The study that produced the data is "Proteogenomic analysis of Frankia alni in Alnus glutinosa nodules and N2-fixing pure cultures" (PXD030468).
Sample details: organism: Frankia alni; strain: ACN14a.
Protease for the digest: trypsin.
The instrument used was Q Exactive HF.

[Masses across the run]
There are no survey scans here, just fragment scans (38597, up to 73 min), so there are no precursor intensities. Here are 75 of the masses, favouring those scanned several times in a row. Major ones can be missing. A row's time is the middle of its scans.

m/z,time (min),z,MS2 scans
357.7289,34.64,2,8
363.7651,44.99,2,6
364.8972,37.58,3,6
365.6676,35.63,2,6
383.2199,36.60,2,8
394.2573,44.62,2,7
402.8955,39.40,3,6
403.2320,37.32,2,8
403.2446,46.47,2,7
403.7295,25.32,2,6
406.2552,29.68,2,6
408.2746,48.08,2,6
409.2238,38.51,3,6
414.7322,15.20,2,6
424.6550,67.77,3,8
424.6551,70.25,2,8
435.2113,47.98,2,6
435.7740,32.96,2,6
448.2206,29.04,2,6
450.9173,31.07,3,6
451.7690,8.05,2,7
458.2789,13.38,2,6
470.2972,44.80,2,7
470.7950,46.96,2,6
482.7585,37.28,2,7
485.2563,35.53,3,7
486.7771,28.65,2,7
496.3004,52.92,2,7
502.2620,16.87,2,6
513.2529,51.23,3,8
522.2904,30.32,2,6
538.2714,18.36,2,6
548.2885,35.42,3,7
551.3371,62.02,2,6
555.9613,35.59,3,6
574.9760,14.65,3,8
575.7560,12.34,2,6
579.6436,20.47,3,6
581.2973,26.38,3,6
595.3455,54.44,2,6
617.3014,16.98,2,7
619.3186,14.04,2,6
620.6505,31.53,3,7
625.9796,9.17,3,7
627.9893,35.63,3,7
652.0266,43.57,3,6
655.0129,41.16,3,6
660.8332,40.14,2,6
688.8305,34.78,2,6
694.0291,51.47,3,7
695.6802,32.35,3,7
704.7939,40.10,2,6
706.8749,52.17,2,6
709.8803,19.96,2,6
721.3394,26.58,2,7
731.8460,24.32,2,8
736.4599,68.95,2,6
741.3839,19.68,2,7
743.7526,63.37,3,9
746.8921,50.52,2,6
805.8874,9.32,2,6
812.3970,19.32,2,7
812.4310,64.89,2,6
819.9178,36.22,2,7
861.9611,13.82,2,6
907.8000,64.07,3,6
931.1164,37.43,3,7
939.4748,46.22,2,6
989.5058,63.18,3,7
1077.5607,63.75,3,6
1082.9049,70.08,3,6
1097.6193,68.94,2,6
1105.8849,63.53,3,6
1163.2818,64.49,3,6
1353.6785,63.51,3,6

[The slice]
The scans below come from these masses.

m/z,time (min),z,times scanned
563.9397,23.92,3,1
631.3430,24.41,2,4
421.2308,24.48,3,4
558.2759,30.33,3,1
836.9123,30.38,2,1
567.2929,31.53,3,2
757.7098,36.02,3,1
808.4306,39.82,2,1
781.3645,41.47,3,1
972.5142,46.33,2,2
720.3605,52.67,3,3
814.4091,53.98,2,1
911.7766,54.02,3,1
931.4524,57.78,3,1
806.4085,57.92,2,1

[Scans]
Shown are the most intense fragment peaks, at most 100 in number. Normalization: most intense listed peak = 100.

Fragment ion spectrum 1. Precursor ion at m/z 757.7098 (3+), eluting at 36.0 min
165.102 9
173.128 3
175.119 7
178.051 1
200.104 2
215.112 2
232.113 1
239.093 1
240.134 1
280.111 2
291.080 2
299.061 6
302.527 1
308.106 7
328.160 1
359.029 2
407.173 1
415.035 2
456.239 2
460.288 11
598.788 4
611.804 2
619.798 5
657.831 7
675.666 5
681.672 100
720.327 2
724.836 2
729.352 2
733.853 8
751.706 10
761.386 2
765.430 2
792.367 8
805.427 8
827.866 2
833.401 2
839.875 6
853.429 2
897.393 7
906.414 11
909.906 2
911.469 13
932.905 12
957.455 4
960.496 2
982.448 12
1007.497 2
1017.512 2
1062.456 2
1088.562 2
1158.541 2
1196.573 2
Identified fragments: nothing assigned
Peptide candidates: unassigned

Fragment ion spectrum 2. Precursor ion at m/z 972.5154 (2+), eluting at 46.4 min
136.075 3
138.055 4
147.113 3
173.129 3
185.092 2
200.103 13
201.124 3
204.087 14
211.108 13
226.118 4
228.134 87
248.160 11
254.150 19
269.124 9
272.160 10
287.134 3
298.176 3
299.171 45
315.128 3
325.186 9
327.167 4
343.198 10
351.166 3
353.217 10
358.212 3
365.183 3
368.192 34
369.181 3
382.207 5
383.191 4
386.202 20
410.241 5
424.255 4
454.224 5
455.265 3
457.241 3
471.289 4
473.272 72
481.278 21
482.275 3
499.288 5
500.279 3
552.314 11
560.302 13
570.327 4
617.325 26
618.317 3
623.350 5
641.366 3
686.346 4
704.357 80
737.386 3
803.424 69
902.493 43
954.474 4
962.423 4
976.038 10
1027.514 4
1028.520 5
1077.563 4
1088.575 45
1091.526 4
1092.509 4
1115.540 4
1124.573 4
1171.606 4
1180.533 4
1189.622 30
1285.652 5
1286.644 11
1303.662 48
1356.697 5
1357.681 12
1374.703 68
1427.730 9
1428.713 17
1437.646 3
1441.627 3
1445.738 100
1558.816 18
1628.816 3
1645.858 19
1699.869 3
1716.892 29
Identified fragments: 147.113: y1, 248.160: y2, 473.272: y4, 560.302: y5, 617.325: y6, 704.357: y7, 803.424: y8, 902.493: y9, 1088.575: y10, 1189.622: y11, 1303.662: y12, 1374.703: y13, 1445.738: y14, 1558.816: y15, 1645.858: y16, 1716.892: y17, 228.134: b2, 299.171: b3, 386.202: b4, 499.288: b5, 570.327: b6, 641.366: b7, 358.212: y3-H2O, 455.265: y4-H2O, 686.346: y7-H2O, 1171.606: y11-H2O, 1285.652: y12-H2O, 1286.644: y12-NH3, 1356.697: y13-H2O, 1357.681: y13-NH3, 1427.730: y14-H2O, 1428.713: y14-NH3, 1628.816: y16-NH3, 1699.869: y17-NH3, 211.108: b2-NH3, 368.192: b4-H2O, 369.181: b4-NH3, 481.278: b5-H2O, 552.314: b6-H2O, 623.350: b7-H2O, 1124.573: b11-NH3, 471.289: a5, 173.129: SI-CO internal, 185.092: SP internal, 200.103: QA internal, 201.124: SI internal, 226.118: PQ internal, 254.150: ASI-H2O internal, 269.124: QAS-H2O internal, 272.160: ASI internal, 287.134: QAS internal, 327.167: PQT internal, 343.198: ASIA internal
Peptide candidates:
1. VQASIAANTWVVSGSPQTK: 0.99

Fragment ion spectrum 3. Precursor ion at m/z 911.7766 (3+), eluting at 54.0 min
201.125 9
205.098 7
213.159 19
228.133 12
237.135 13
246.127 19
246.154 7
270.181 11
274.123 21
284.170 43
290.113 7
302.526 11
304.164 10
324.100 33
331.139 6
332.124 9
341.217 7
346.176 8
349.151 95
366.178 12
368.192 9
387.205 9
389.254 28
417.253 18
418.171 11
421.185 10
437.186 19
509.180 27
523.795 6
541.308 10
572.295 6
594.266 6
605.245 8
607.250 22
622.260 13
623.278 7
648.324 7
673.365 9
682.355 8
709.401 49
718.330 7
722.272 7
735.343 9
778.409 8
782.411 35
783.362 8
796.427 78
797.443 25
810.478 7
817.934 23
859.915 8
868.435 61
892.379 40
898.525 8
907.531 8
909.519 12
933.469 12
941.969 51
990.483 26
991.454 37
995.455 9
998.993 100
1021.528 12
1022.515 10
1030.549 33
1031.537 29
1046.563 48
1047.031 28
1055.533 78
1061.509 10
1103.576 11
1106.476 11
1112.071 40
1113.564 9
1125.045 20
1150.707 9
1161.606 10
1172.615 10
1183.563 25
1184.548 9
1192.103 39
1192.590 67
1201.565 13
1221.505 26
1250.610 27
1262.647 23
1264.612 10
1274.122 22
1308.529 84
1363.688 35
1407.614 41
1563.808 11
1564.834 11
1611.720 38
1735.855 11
Identified fragments: 284.170: y2, 541.308: y5, 709.401: y7, 796.427: y8, 909.519: y9, 1046.563: y10, 523.795: y10²⁺, 1161.606: y11, 1262.647: y12, 1363.688: y13, 682.355: y13²⁺, 1563.808: y15, 782.411: y15²⁺, 1735.855: y17, 868.435: y17²⁺, 941.969: y18²⁺, 998.993: y19²⁺, 1055.533: y20²⁺, 1112.071: y21²⁺, 1192.103: y22²⁺, 349.151: b3, 509.180: b4, 622.260: b5, 735.343: b6, 778.409: y8-H2O, 572.295: y11-H2O²⁺, 859.915: y17-NH3²⁺, 933.469: y18-NH3²⁺, 990.483: y19-NH3²⁺, 1047.031: y20-NH3²⁺, 1103.576: y21-NH3²⁺, 1183.563: y22-NH3²⁺, 1264.612: y23-H2O²⁺, 331.139: b3-H2O, 332.124: b3-NH3, 605.245: b5-NH3, 718.330: b6-NH3, 594.266: a5, 201.125: SI internal, 205.098: FG internal, 228.133: LN internal, 246.127: C[Carbamidomethyl]L-CO internal, 274.123: C[Carbamidomethyl]L internal, 324.100: YC[Carbamidomethyl] internal, 341.217: LLN internal, 366.178: DHI internal, 387.205: C[Carbamidomethyl]LL internal, 437.186: YC[Carbamidomethyl]L internal
Peptide candidates:
1. NAYC[Carbamidomethyl]LLNFGDSITTDHISPAGSIHK selected as M+2: 0.99

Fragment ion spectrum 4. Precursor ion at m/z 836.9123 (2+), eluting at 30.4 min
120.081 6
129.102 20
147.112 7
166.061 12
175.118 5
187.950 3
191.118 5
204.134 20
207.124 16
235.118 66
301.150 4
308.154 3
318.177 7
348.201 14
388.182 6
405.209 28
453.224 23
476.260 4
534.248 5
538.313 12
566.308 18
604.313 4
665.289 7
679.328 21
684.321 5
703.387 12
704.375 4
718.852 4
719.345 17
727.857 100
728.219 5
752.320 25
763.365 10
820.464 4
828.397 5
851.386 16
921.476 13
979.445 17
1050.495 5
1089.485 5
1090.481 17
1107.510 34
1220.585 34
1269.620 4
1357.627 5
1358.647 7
Identified fragments: 147.112: y1, 204.134: y2, 318.177: y3, 405.209: y4, 534.248: y5, 665.289: y6, 752.320: y7, 851.386: y8, 979.445: y9, 1107.510: y10, 1220.585: y11, 1357.627: y12, 679.328: y12²⁺, 727.857: y13²⁺, 763.365: y14²⁺, 453.224: b4, 566.308: b5, 921.476: b8, 129.102: y1-H2O, 301.150: y3-NH3, 388.182: y4-NH3, 1089.485: y10-H2O, 1090.481: y10-NH3, 718.852: y13-H2O²⁺, 719.345: y13-NH3²⁺, 191.118: a2, 538.313: a5, 828.397: parent-NH3²⁺, 207.124: PH-CO internal, 235.118: PH internal, 348.201: PHI internal, 476.260: PHIQ internal, 703.387: PHIQQV internal, 120.081: immonium F
Peptide candidates:
1. FAPHIQQVSMESNGK: 0.99

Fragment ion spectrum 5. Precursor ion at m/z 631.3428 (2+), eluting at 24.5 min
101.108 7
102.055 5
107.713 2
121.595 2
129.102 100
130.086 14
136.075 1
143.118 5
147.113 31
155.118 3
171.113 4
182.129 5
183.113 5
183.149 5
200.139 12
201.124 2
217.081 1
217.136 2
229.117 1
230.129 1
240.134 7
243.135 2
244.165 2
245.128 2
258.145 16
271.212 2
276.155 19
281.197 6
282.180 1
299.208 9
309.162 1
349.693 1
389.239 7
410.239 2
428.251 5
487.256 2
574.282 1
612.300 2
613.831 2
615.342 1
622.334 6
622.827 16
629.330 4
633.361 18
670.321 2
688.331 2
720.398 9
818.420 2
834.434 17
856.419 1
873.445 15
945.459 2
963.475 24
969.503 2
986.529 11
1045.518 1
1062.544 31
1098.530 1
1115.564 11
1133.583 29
Identified fragments: 147.113: y1, 276.155: y2, 389.239: y3, 633.361: y5, 720.398: y6, 834.434: y7, 963.475: y8, 1062.544: y9, 1133.583: y10, 200.139: b2, 299.208: b3, 428.251: b4, 629.330: b6, 873.445: b8, 986.529: b9, 1115.564: b10, 129.102: y1-H2O, 130.086: y1-NH3, 258.145: y2-H2O, 945.459: y8-H2O, 1045.518: y9-NH3, 182.129: b2-H2O, 183.113: b2-NH3, 281.197: b3-H2O, 282.180: b3-NH3, 410.239: b4-H2O, 612.300: b6-NH3, 856.419: b8-NH3, 969.503: b9-NH3, 101.108: a1, 271.212: a3, 622.334: parent-H2O²⁺, 622.827: parent-NH3²⁺, 143.118: AV-CO internal, 171.113: AV internal, 201.124: VE-CO internal, 229.117: VE internal, 243.135: LE internal, 245.128: PF internal, 487.256: PFLE internal, 102.055: immonium E
Peptide candidates:
1. KAVENSPFLEK: 0.99

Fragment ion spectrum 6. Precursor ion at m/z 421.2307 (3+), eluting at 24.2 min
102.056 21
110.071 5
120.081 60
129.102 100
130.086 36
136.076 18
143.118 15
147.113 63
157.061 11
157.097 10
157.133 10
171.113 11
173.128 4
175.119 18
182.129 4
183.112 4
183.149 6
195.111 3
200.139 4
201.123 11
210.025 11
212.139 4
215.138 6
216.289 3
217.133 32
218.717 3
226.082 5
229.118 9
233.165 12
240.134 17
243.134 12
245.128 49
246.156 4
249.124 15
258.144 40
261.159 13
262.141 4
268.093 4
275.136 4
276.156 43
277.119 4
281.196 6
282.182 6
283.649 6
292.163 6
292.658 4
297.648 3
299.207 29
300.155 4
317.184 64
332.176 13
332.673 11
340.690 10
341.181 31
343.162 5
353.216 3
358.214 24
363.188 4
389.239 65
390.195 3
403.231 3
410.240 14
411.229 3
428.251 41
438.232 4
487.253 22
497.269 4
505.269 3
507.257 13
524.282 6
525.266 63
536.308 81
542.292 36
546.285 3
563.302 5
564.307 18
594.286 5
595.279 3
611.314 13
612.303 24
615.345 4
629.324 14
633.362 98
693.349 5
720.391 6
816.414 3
Same neutral mass as scan 5, in a different charge state and at about the same time. The peaks in common include scan 5's b3, b4, b6, y1, y2, y3, y5 and y6.
Identified fragments: 147.113: y1, 276.156: y2, 389.239: y3, 536.308: y4, 633.362: y5, 317.184: y5²⁺, 720.391: y6, 200.139: b2, 299.207: b3, 428.251: b4, 542.292: b5, 629.324: b6, 129.102: y1-H2O, 130.086: y1-NH3, 258.144: y2-H2O, 615.345: y5-H2O, 182.129: b2-H2O, 183.112: b2-NH3, 281.196: b3-H2O, 282.182: b3-NH3, 410.240: b4-H2O, 524.282: b5-H2O, 525.266: b5-NH3, 611.314: b6-H2O, 612.303: b6-NH3, 143.118: AV-CO internal, 171.113: AV internal, 201.123: VE-CO internal, 215.138: LE-CO internal, 217.133: PF-CO internal, 229.118: VE internal, 233.165: FL-CO internal, 243.134: LE internal, 245.128: PF internal, 261.159: FL internal, 300.155: AVE internal, 343.162: VEN internal, 358.214: PFL internal, 487.253: PFLE internal, 102.056: immonium E, 120.081: immonium F
Peptide candidates:
1. KAVENSPFLEK: 0.99

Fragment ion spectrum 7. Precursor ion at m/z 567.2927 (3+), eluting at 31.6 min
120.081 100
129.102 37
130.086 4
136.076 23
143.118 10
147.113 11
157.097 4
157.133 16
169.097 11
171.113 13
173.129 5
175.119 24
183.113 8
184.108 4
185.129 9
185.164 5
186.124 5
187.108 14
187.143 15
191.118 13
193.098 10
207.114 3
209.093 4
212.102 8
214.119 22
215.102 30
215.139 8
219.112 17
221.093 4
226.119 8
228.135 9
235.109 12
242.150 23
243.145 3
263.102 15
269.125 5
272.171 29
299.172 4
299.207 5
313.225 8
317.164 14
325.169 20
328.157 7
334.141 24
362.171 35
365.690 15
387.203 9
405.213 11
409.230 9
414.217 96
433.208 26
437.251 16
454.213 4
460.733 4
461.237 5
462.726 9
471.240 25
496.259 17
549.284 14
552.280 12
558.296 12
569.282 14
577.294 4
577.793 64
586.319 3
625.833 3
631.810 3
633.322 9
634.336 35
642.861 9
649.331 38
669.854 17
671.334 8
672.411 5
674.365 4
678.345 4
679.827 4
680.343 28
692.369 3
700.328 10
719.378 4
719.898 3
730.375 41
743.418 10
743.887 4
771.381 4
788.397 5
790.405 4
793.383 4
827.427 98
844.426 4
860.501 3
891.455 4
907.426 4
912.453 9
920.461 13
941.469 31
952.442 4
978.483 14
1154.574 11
Identified fragments: nothing assigned
Peptide candidates: unidentified

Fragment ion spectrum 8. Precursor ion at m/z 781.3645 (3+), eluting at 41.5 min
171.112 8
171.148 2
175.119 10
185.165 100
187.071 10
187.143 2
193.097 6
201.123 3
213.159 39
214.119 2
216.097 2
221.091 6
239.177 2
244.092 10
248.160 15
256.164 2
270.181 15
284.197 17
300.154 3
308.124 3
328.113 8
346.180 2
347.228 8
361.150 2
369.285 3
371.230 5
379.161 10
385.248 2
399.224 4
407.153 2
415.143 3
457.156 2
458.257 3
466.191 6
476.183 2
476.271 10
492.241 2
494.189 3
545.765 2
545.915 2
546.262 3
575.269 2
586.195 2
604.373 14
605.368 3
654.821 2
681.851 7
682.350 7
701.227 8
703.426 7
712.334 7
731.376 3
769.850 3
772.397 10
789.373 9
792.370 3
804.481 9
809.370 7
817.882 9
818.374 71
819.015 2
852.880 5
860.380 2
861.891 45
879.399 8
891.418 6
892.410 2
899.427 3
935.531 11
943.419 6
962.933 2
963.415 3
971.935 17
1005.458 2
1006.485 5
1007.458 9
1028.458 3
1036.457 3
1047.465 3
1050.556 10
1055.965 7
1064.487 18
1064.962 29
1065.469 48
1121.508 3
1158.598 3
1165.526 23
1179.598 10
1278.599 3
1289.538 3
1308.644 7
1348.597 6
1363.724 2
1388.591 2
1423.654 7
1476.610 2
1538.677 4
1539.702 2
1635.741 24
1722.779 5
Identified fragments: 248.160: y2, 347.228: y3, 476.271: y4, 604.373: y5, 703.426: y6, 804.481: y7, 935.531: y8, 1050.556: y9, 1179.598: y10, 1308.644: y11, 654.821: y11²⁺, 1423.654: y12, 712.334: y12²⁺, 1538.677: y13, 769.850: y13²⁺, 1635.741: y14, 818.374: y14²⁺, 1722.779: y15, 861.891: y15²⁺, 943.419: y16²⁺, 971.935: y17²⁺, 1036.457: y18²⁺, 1064.962: y19²⁺, 1121.508: y20²⁺, 213.159: b2, 270.181: b3, 399.224: b4, 1047.465: b19²⁺, 458.257: y4-H2O, 809.370: y14-H2O²⁺, 852.880: y15-H2O²⁺, 962.933: y17-H2O²⁺, 963.415: y17-NH3²⁺, 1055.965: y19-H2O²⁺, 185.165: a2, 371.230: a4, 171.112: LG internal, 187.071: GE internal, 193.097: GY-CO internal, 201.123: TV internal, 221.091: GY internal, 244.092: GEG internal, 300.154: LGE internal, 308.124: GYS internal, 328.113: PDD internal, 407.153: GEGY internal, 415.143: SPDD internal, 457.156: PDDE internal, 586.195: PDDEE internal, 701.227: PDDEED internal, 1065.469: y19²⁺ isotope
Peptide candidates:
1. VLGEGYSPDDEEDMTVKEVTK selected as M+1: 0.99

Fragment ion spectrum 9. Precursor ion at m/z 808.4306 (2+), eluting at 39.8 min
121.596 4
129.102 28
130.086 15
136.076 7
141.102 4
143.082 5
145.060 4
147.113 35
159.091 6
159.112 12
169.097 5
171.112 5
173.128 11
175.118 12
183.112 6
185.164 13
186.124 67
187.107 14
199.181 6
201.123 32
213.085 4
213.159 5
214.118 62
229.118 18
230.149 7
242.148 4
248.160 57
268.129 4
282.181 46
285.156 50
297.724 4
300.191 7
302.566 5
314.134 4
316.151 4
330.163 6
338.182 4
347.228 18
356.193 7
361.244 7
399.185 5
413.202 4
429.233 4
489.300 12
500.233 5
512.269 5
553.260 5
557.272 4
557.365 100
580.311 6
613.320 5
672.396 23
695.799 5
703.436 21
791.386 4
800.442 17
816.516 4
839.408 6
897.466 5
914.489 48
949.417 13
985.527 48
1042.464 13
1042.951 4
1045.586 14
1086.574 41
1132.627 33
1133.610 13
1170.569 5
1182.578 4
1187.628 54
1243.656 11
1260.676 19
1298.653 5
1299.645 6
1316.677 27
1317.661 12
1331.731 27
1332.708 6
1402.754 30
Identified fragments: 147.113: y1, 248.160: y2, 347.228: y3, 557.365: y5, 672.396: y6, 800.442: y7, 914.489: y8, 985.527: y9, 1086.574: y10, 1187.628: y11, 1316.677: y12, 201.123: b2, 300.191: b3, 429.233: b4, 129.102: y1-H2O, 130.086: y1-NH3, 230.149: y2-H2O, 897.466: y8-NH3, 1298.653: y12-H2O, 1299.645: y12-NH3, 183.112: b2-H2O, 282.181: b3-H2O, 512.269: b5-H2O, 613.320: b6-H2O, 1042.464: b10-NH3, 173.128: a2, 159.112: SV-CO internal, 169.097: SV-H2O internal, 185.164: LV-CO internal, 187.107: SV internal, 213.085: DP internal, 213.159: LV internal, 229.118: VE internal, 316.151: SVE internal, 330.163: VET internal
Peptide candidates:
1. LSVETTANQDPLVTK: 0.99

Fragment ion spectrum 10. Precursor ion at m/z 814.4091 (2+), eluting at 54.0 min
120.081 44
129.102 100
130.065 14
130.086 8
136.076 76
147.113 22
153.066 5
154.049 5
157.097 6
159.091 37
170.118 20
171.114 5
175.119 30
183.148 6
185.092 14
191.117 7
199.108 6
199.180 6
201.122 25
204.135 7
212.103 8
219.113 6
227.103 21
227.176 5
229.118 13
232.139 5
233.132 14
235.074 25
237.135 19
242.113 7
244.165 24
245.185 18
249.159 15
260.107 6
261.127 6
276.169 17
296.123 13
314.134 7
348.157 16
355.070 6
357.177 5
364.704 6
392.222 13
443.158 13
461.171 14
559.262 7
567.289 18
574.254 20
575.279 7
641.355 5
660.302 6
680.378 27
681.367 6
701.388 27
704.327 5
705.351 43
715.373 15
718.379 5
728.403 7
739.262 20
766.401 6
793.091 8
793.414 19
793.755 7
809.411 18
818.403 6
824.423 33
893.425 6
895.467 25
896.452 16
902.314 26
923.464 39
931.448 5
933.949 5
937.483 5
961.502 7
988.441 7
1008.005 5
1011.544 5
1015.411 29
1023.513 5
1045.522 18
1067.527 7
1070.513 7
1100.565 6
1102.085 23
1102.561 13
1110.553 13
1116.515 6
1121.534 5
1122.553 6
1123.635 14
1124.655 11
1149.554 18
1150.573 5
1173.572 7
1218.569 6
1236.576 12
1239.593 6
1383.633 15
Identified fragments: 245.185: y2, 392.222: y3, 705.351: y6, 219.113: b2, 567.289: b5, 680.378: b6, 809.411: b7, 923.464: b8, 1149.554: b10, 575.279: b10²⁺, 1236.576: b11, 1383.633: b12, 227.176: y2-H2O, 641.355: y6-CH4SO, 1218.569: b11-H2O, 191.117: a2, 895.467: a8, 296.123: PES-H2O internal, 314.134: PES internal, 348.157: SM[Oxidation]L internal, 357.177: IEN internal, 461.171: PESM[Oxidation] internal, 574.254: PESM[Oxidation]L internal, 120.081: immonium F, 136.076: immonium Y
Peptide candidates:
1. AFKGYIENPESM[Oxidation]LL: 0.99

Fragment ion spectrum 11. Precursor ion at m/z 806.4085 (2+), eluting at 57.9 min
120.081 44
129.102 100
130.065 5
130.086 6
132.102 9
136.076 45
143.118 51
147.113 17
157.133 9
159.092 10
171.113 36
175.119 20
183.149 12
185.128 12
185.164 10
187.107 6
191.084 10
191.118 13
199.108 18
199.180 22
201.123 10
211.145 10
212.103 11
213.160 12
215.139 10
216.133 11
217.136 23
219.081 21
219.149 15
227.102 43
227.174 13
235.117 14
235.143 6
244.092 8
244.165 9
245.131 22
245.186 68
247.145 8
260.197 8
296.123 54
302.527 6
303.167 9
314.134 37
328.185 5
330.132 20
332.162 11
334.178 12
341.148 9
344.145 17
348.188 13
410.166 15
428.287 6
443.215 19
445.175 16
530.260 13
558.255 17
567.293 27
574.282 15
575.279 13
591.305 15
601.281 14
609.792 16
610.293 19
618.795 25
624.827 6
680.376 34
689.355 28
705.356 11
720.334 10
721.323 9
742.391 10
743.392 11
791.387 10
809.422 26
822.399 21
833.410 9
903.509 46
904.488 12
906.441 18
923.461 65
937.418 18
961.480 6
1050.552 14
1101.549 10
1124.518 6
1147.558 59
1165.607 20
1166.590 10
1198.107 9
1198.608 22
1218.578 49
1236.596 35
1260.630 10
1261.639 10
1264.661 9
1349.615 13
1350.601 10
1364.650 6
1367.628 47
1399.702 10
Relative to scan 10, this peptide measures about 16.00 Da lighter. The peaks in common include that scan's b5, b6, b7, b8, b10²⁺, b11 and y2. Shifted by that mass: that scan's b12 to 1367.628, y6 to 689.355.
Identified fragments: 132.102: y1, 245.186: y2, 689.355: y6, 567.293: b5, 680.376: b6, 809.422: b7, 923.461: b8, 575.279: b10²⁺, 1236.596: b11, 618.795: b11²⁺, 1367.628: b12, 227.174: y2-H2O, 574.282: y5-H2O, 906.441: b8-NH3, 1218.578: b11-H2O, 609.792: b11-H2O²⁺, 610.293: b11-NH3²⁺, 1349.615: b12-H2O, 1350.601: b12-NH3, 191.118: a2, 296.123: PES-H2O internal, 314.134: PES internal, 332.162: SML internal, 334.178: GYI internal, 341.148: ENP internal, 445.175: PESM internal, 558.255: PESML internal, 120.081: immonium F, 136.076: immonium Y
Peptide candidates:
1. AFKGYIENPESMLL: 0.99

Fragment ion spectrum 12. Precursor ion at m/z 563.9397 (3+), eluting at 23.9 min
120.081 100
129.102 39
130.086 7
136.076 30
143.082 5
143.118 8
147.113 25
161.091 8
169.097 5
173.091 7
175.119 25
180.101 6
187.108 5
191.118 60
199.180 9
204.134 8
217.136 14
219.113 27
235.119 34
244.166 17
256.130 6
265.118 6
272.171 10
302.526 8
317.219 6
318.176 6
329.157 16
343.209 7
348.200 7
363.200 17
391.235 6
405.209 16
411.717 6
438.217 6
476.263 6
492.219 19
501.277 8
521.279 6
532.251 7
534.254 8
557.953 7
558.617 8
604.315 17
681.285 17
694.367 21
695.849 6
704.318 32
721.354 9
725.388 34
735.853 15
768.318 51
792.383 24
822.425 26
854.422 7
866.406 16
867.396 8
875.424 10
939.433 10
Identified fragments: 147.113: y1, 204.134: y2, 318.176: y3, 405.209: y4, 534.254: y5, 681.285: y6, 768.318: y7, 735.853: y13²⁺, 219.113: b2, 694.367: b6, 822.425: b7, 411.717: b7²⁺, 129.102: y1-H2O, 130.086: y1-NH3, 187.108: y2-NH3, 704.318: y7-CH4SO, 191.118: a2, 169.097: AP internal, 235.119: PH internal, 348.200: PHI internal, 476.263: PHIQ internal, 120.081: immonium F
Peptide candidates:
1. FAPHIQQVSM[Oxidation]ESNGK selected as M+1: 0.99

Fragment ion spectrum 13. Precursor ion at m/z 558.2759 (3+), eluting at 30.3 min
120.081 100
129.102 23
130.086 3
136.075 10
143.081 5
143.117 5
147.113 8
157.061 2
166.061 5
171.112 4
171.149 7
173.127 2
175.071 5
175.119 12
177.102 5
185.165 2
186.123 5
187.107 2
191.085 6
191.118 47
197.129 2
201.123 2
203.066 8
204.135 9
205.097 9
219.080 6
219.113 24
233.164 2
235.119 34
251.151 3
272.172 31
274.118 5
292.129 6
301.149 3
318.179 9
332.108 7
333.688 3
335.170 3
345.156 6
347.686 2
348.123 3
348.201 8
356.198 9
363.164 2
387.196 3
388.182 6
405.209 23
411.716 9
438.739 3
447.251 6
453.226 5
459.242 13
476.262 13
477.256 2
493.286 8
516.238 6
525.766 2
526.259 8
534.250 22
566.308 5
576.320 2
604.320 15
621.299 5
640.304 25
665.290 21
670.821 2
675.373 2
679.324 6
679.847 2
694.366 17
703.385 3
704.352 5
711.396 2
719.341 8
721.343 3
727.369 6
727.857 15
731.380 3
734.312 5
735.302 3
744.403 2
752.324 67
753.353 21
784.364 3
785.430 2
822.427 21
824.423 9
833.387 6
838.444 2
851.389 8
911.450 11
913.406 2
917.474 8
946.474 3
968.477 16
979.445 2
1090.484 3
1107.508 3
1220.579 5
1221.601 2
The same neutral mass as scan 4, in a different charge state and at about the same time. The peaks in common include scan 4's y5, y6, y7, y8, y9, y10, y12²⁺ and y13²⁺.
Identified fragments: 147.113: y1, 204.135: y2, 318.179: y3, 405.209: y4, 534.250: y5, 665.290: y6, 752.324: y7, 851.389: y8, 979.445: y9, 1107.508: y10, 679.324: y12²⁺, 727.857: y13²⁺, 219.113: b2, 453.226: b4, 566.308: b5, 694.366: b6, 347.686: b6²⁺, 822.427: b7, 411.716: b7²⁺, 129.102: y1-H2O, 130.086: y1-NH3, 186.123: y2-H2O, 187.107: y2-NH3, 301.149: y3-NH3, 387.196: y4-H2O, 388.182: y4-NH3, 516.238: y5-H2O, 734.312: y7-H2O, 735.302: y7-NH3, 833.387: y8-H2O, 1090.484: y10-NH3, 670.821: y12-NH3²⁺, 719.341: y13-NH3²⁺, 191.118: a2, 191.085: SM-CO internal, 219.080: SM internal, 235.119: PH internal, 251.151: HI internal, 348.123: SME internal, 348.201: PHI internal, 476.262: PHIQ internal, 604.320: PHIQQ internal, 703.385: PHIQQV internal, 120.081: immonium F
Peptide candidates:
1. FAPHIQQVSMESNGK: 0.99

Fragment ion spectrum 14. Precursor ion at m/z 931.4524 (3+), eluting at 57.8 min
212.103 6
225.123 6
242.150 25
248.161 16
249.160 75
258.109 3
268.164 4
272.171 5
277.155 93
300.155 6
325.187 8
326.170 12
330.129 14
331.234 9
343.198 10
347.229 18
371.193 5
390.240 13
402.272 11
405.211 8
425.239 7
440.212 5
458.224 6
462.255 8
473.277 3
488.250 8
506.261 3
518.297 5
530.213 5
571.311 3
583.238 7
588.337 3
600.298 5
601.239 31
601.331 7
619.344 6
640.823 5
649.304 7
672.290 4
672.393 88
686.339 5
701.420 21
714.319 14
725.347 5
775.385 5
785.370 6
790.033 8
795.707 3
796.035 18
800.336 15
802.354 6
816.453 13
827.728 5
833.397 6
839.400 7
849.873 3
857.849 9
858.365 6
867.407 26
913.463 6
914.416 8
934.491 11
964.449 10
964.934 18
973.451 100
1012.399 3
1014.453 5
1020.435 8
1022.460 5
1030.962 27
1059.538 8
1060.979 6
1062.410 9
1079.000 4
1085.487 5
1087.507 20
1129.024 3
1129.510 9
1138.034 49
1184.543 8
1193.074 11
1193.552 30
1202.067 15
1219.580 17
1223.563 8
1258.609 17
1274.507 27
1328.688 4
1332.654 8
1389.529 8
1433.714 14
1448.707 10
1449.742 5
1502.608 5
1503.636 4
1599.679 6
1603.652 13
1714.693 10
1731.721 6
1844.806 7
Identified fragments: 248.161: y2, 347.229: y3, 462.255: y4, 672.393: y6, 934.491: y8, 867.407: y14²⁺, 973.451: y16²⁺, 1030.962: y17²⁺, 1087.507: y18²⁺, 1138.034: y19²⁺, 1202.067: y20²⁺, 1258.609: y21²⁺, 839.400: y21³⁺, 277.155: b2, 390.240: b3, 518.297: b4, 619.344: b5, 1059.538: b9, 1060.979: b17²⁺, 1223.563: b20²⁺, 725.347: y12-H2O²⁺, 964.449: y16-H2O²⁺, 964.934: y16-NH3²⁺, 1022.460: y17-NH3²⁺, 1079.000: y18-NH3²⁺, 1129.024: y19-H2O²⁺, 1129.510: y19-NH3²⁺, 1193.552: y20-NH3²⁺, 601.331: b5-H2O, 249.160: a2, 242.150: IQ internal, 325.187: IQT-H2O internal, 326.170: IDP internal, 343.198: IQT internal, 405.211: YIQ internal, 425.239: PLDV internal, 458.224: QTID internal, 506.261: YIQT internal
Peptide candidates:
1. LYIQTIDPDHEDRFDFDPLDVTK: 0.99

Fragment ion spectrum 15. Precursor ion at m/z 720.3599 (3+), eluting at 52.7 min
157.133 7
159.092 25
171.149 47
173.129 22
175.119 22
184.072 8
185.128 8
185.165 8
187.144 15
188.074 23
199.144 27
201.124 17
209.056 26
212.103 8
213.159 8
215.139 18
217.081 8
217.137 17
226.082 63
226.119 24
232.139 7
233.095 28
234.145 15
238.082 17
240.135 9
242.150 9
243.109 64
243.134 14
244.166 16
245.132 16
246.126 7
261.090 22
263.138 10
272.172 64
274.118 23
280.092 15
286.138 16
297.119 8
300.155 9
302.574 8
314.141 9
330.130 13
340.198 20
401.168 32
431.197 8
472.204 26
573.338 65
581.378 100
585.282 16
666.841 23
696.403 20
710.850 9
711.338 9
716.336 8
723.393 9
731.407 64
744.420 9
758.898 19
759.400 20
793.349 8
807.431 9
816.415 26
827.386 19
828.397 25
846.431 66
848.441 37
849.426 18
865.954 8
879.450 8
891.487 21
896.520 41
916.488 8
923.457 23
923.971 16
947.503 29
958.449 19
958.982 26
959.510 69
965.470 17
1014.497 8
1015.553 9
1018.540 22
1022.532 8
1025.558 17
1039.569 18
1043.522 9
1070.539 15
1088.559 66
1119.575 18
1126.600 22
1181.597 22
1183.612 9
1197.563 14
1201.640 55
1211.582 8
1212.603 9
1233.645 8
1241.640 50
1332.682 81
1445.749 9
Identified fragments: 234.145: y2, 573.338: y5, 731.407: y7, 846.431: y8, 959.510: y9, 1088.559: y10, 1201.640: y11, 1332.682: y12, 666.841: y12²⁺, 1445.749: y13, 723.393: y13²⁺, 758.898: y14²⁺, 816.415: y15²⁺, 865.954: y16²⁺, 923.457: y17²⁺, 958.982: y18²⁺, 243.109: b2, 314.141: b3, 827.386: b8, 958.449: b9, 1070.539: y10-H2O, 1183.612: y11-H2O, 1014.497: y19-NH3²⁺, 226.082: b2-NH3, 297.119: b3-NH3, 286.138: ADV internal, 300.155: DAL internal, 330.130: DVD internal, 340.198: PNK internal, 401.168: ADVD internal, 431.197: DALM internal, 759.400: y14²⁺ isotope
Peptide candidates:
1. NQADVDALMLELDGTPNKSK: 0.50
2. NQADVDAIMLEIDGTPNKSK: 0.50
These differ only by I and L, which have the same mass.

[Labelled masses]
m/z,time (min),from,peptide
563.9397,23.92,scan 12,FAPHIQQVSM[Oxidation]ESNGK selected as M+1
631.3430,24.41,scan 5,KAVENSPFLEK
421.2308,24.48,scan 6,KAVENSPFLEK
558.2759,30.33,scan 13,FAPHIQQVSMESNGK
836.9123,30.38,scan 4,FAPHIQQVSMESNGK
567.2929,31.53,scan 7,unassigned
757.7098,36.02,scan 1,unassigned
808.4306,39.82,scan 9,LSVETTANQDPLVTK
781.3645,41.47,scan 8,VLGEGYSPDDEEDMTVKEVTK selected as M+1
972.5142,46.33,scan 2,VQASIAANTWVVSGSPQTK
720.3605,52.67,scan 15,NQADVDALMLELDGTPNKSK (I or L uncertain)
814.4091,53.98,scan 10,AFKGYIENPESM[Oxidation]LL
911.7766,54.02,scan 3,NAYC[Carbamidomethyl]LLNFGDSITTDHISPAGSIHK selected as M+2
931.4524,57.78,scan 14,LYIQTIDPDHEDRFDFDPLDVTK
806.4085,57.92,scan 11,AFKGYIENPESMLL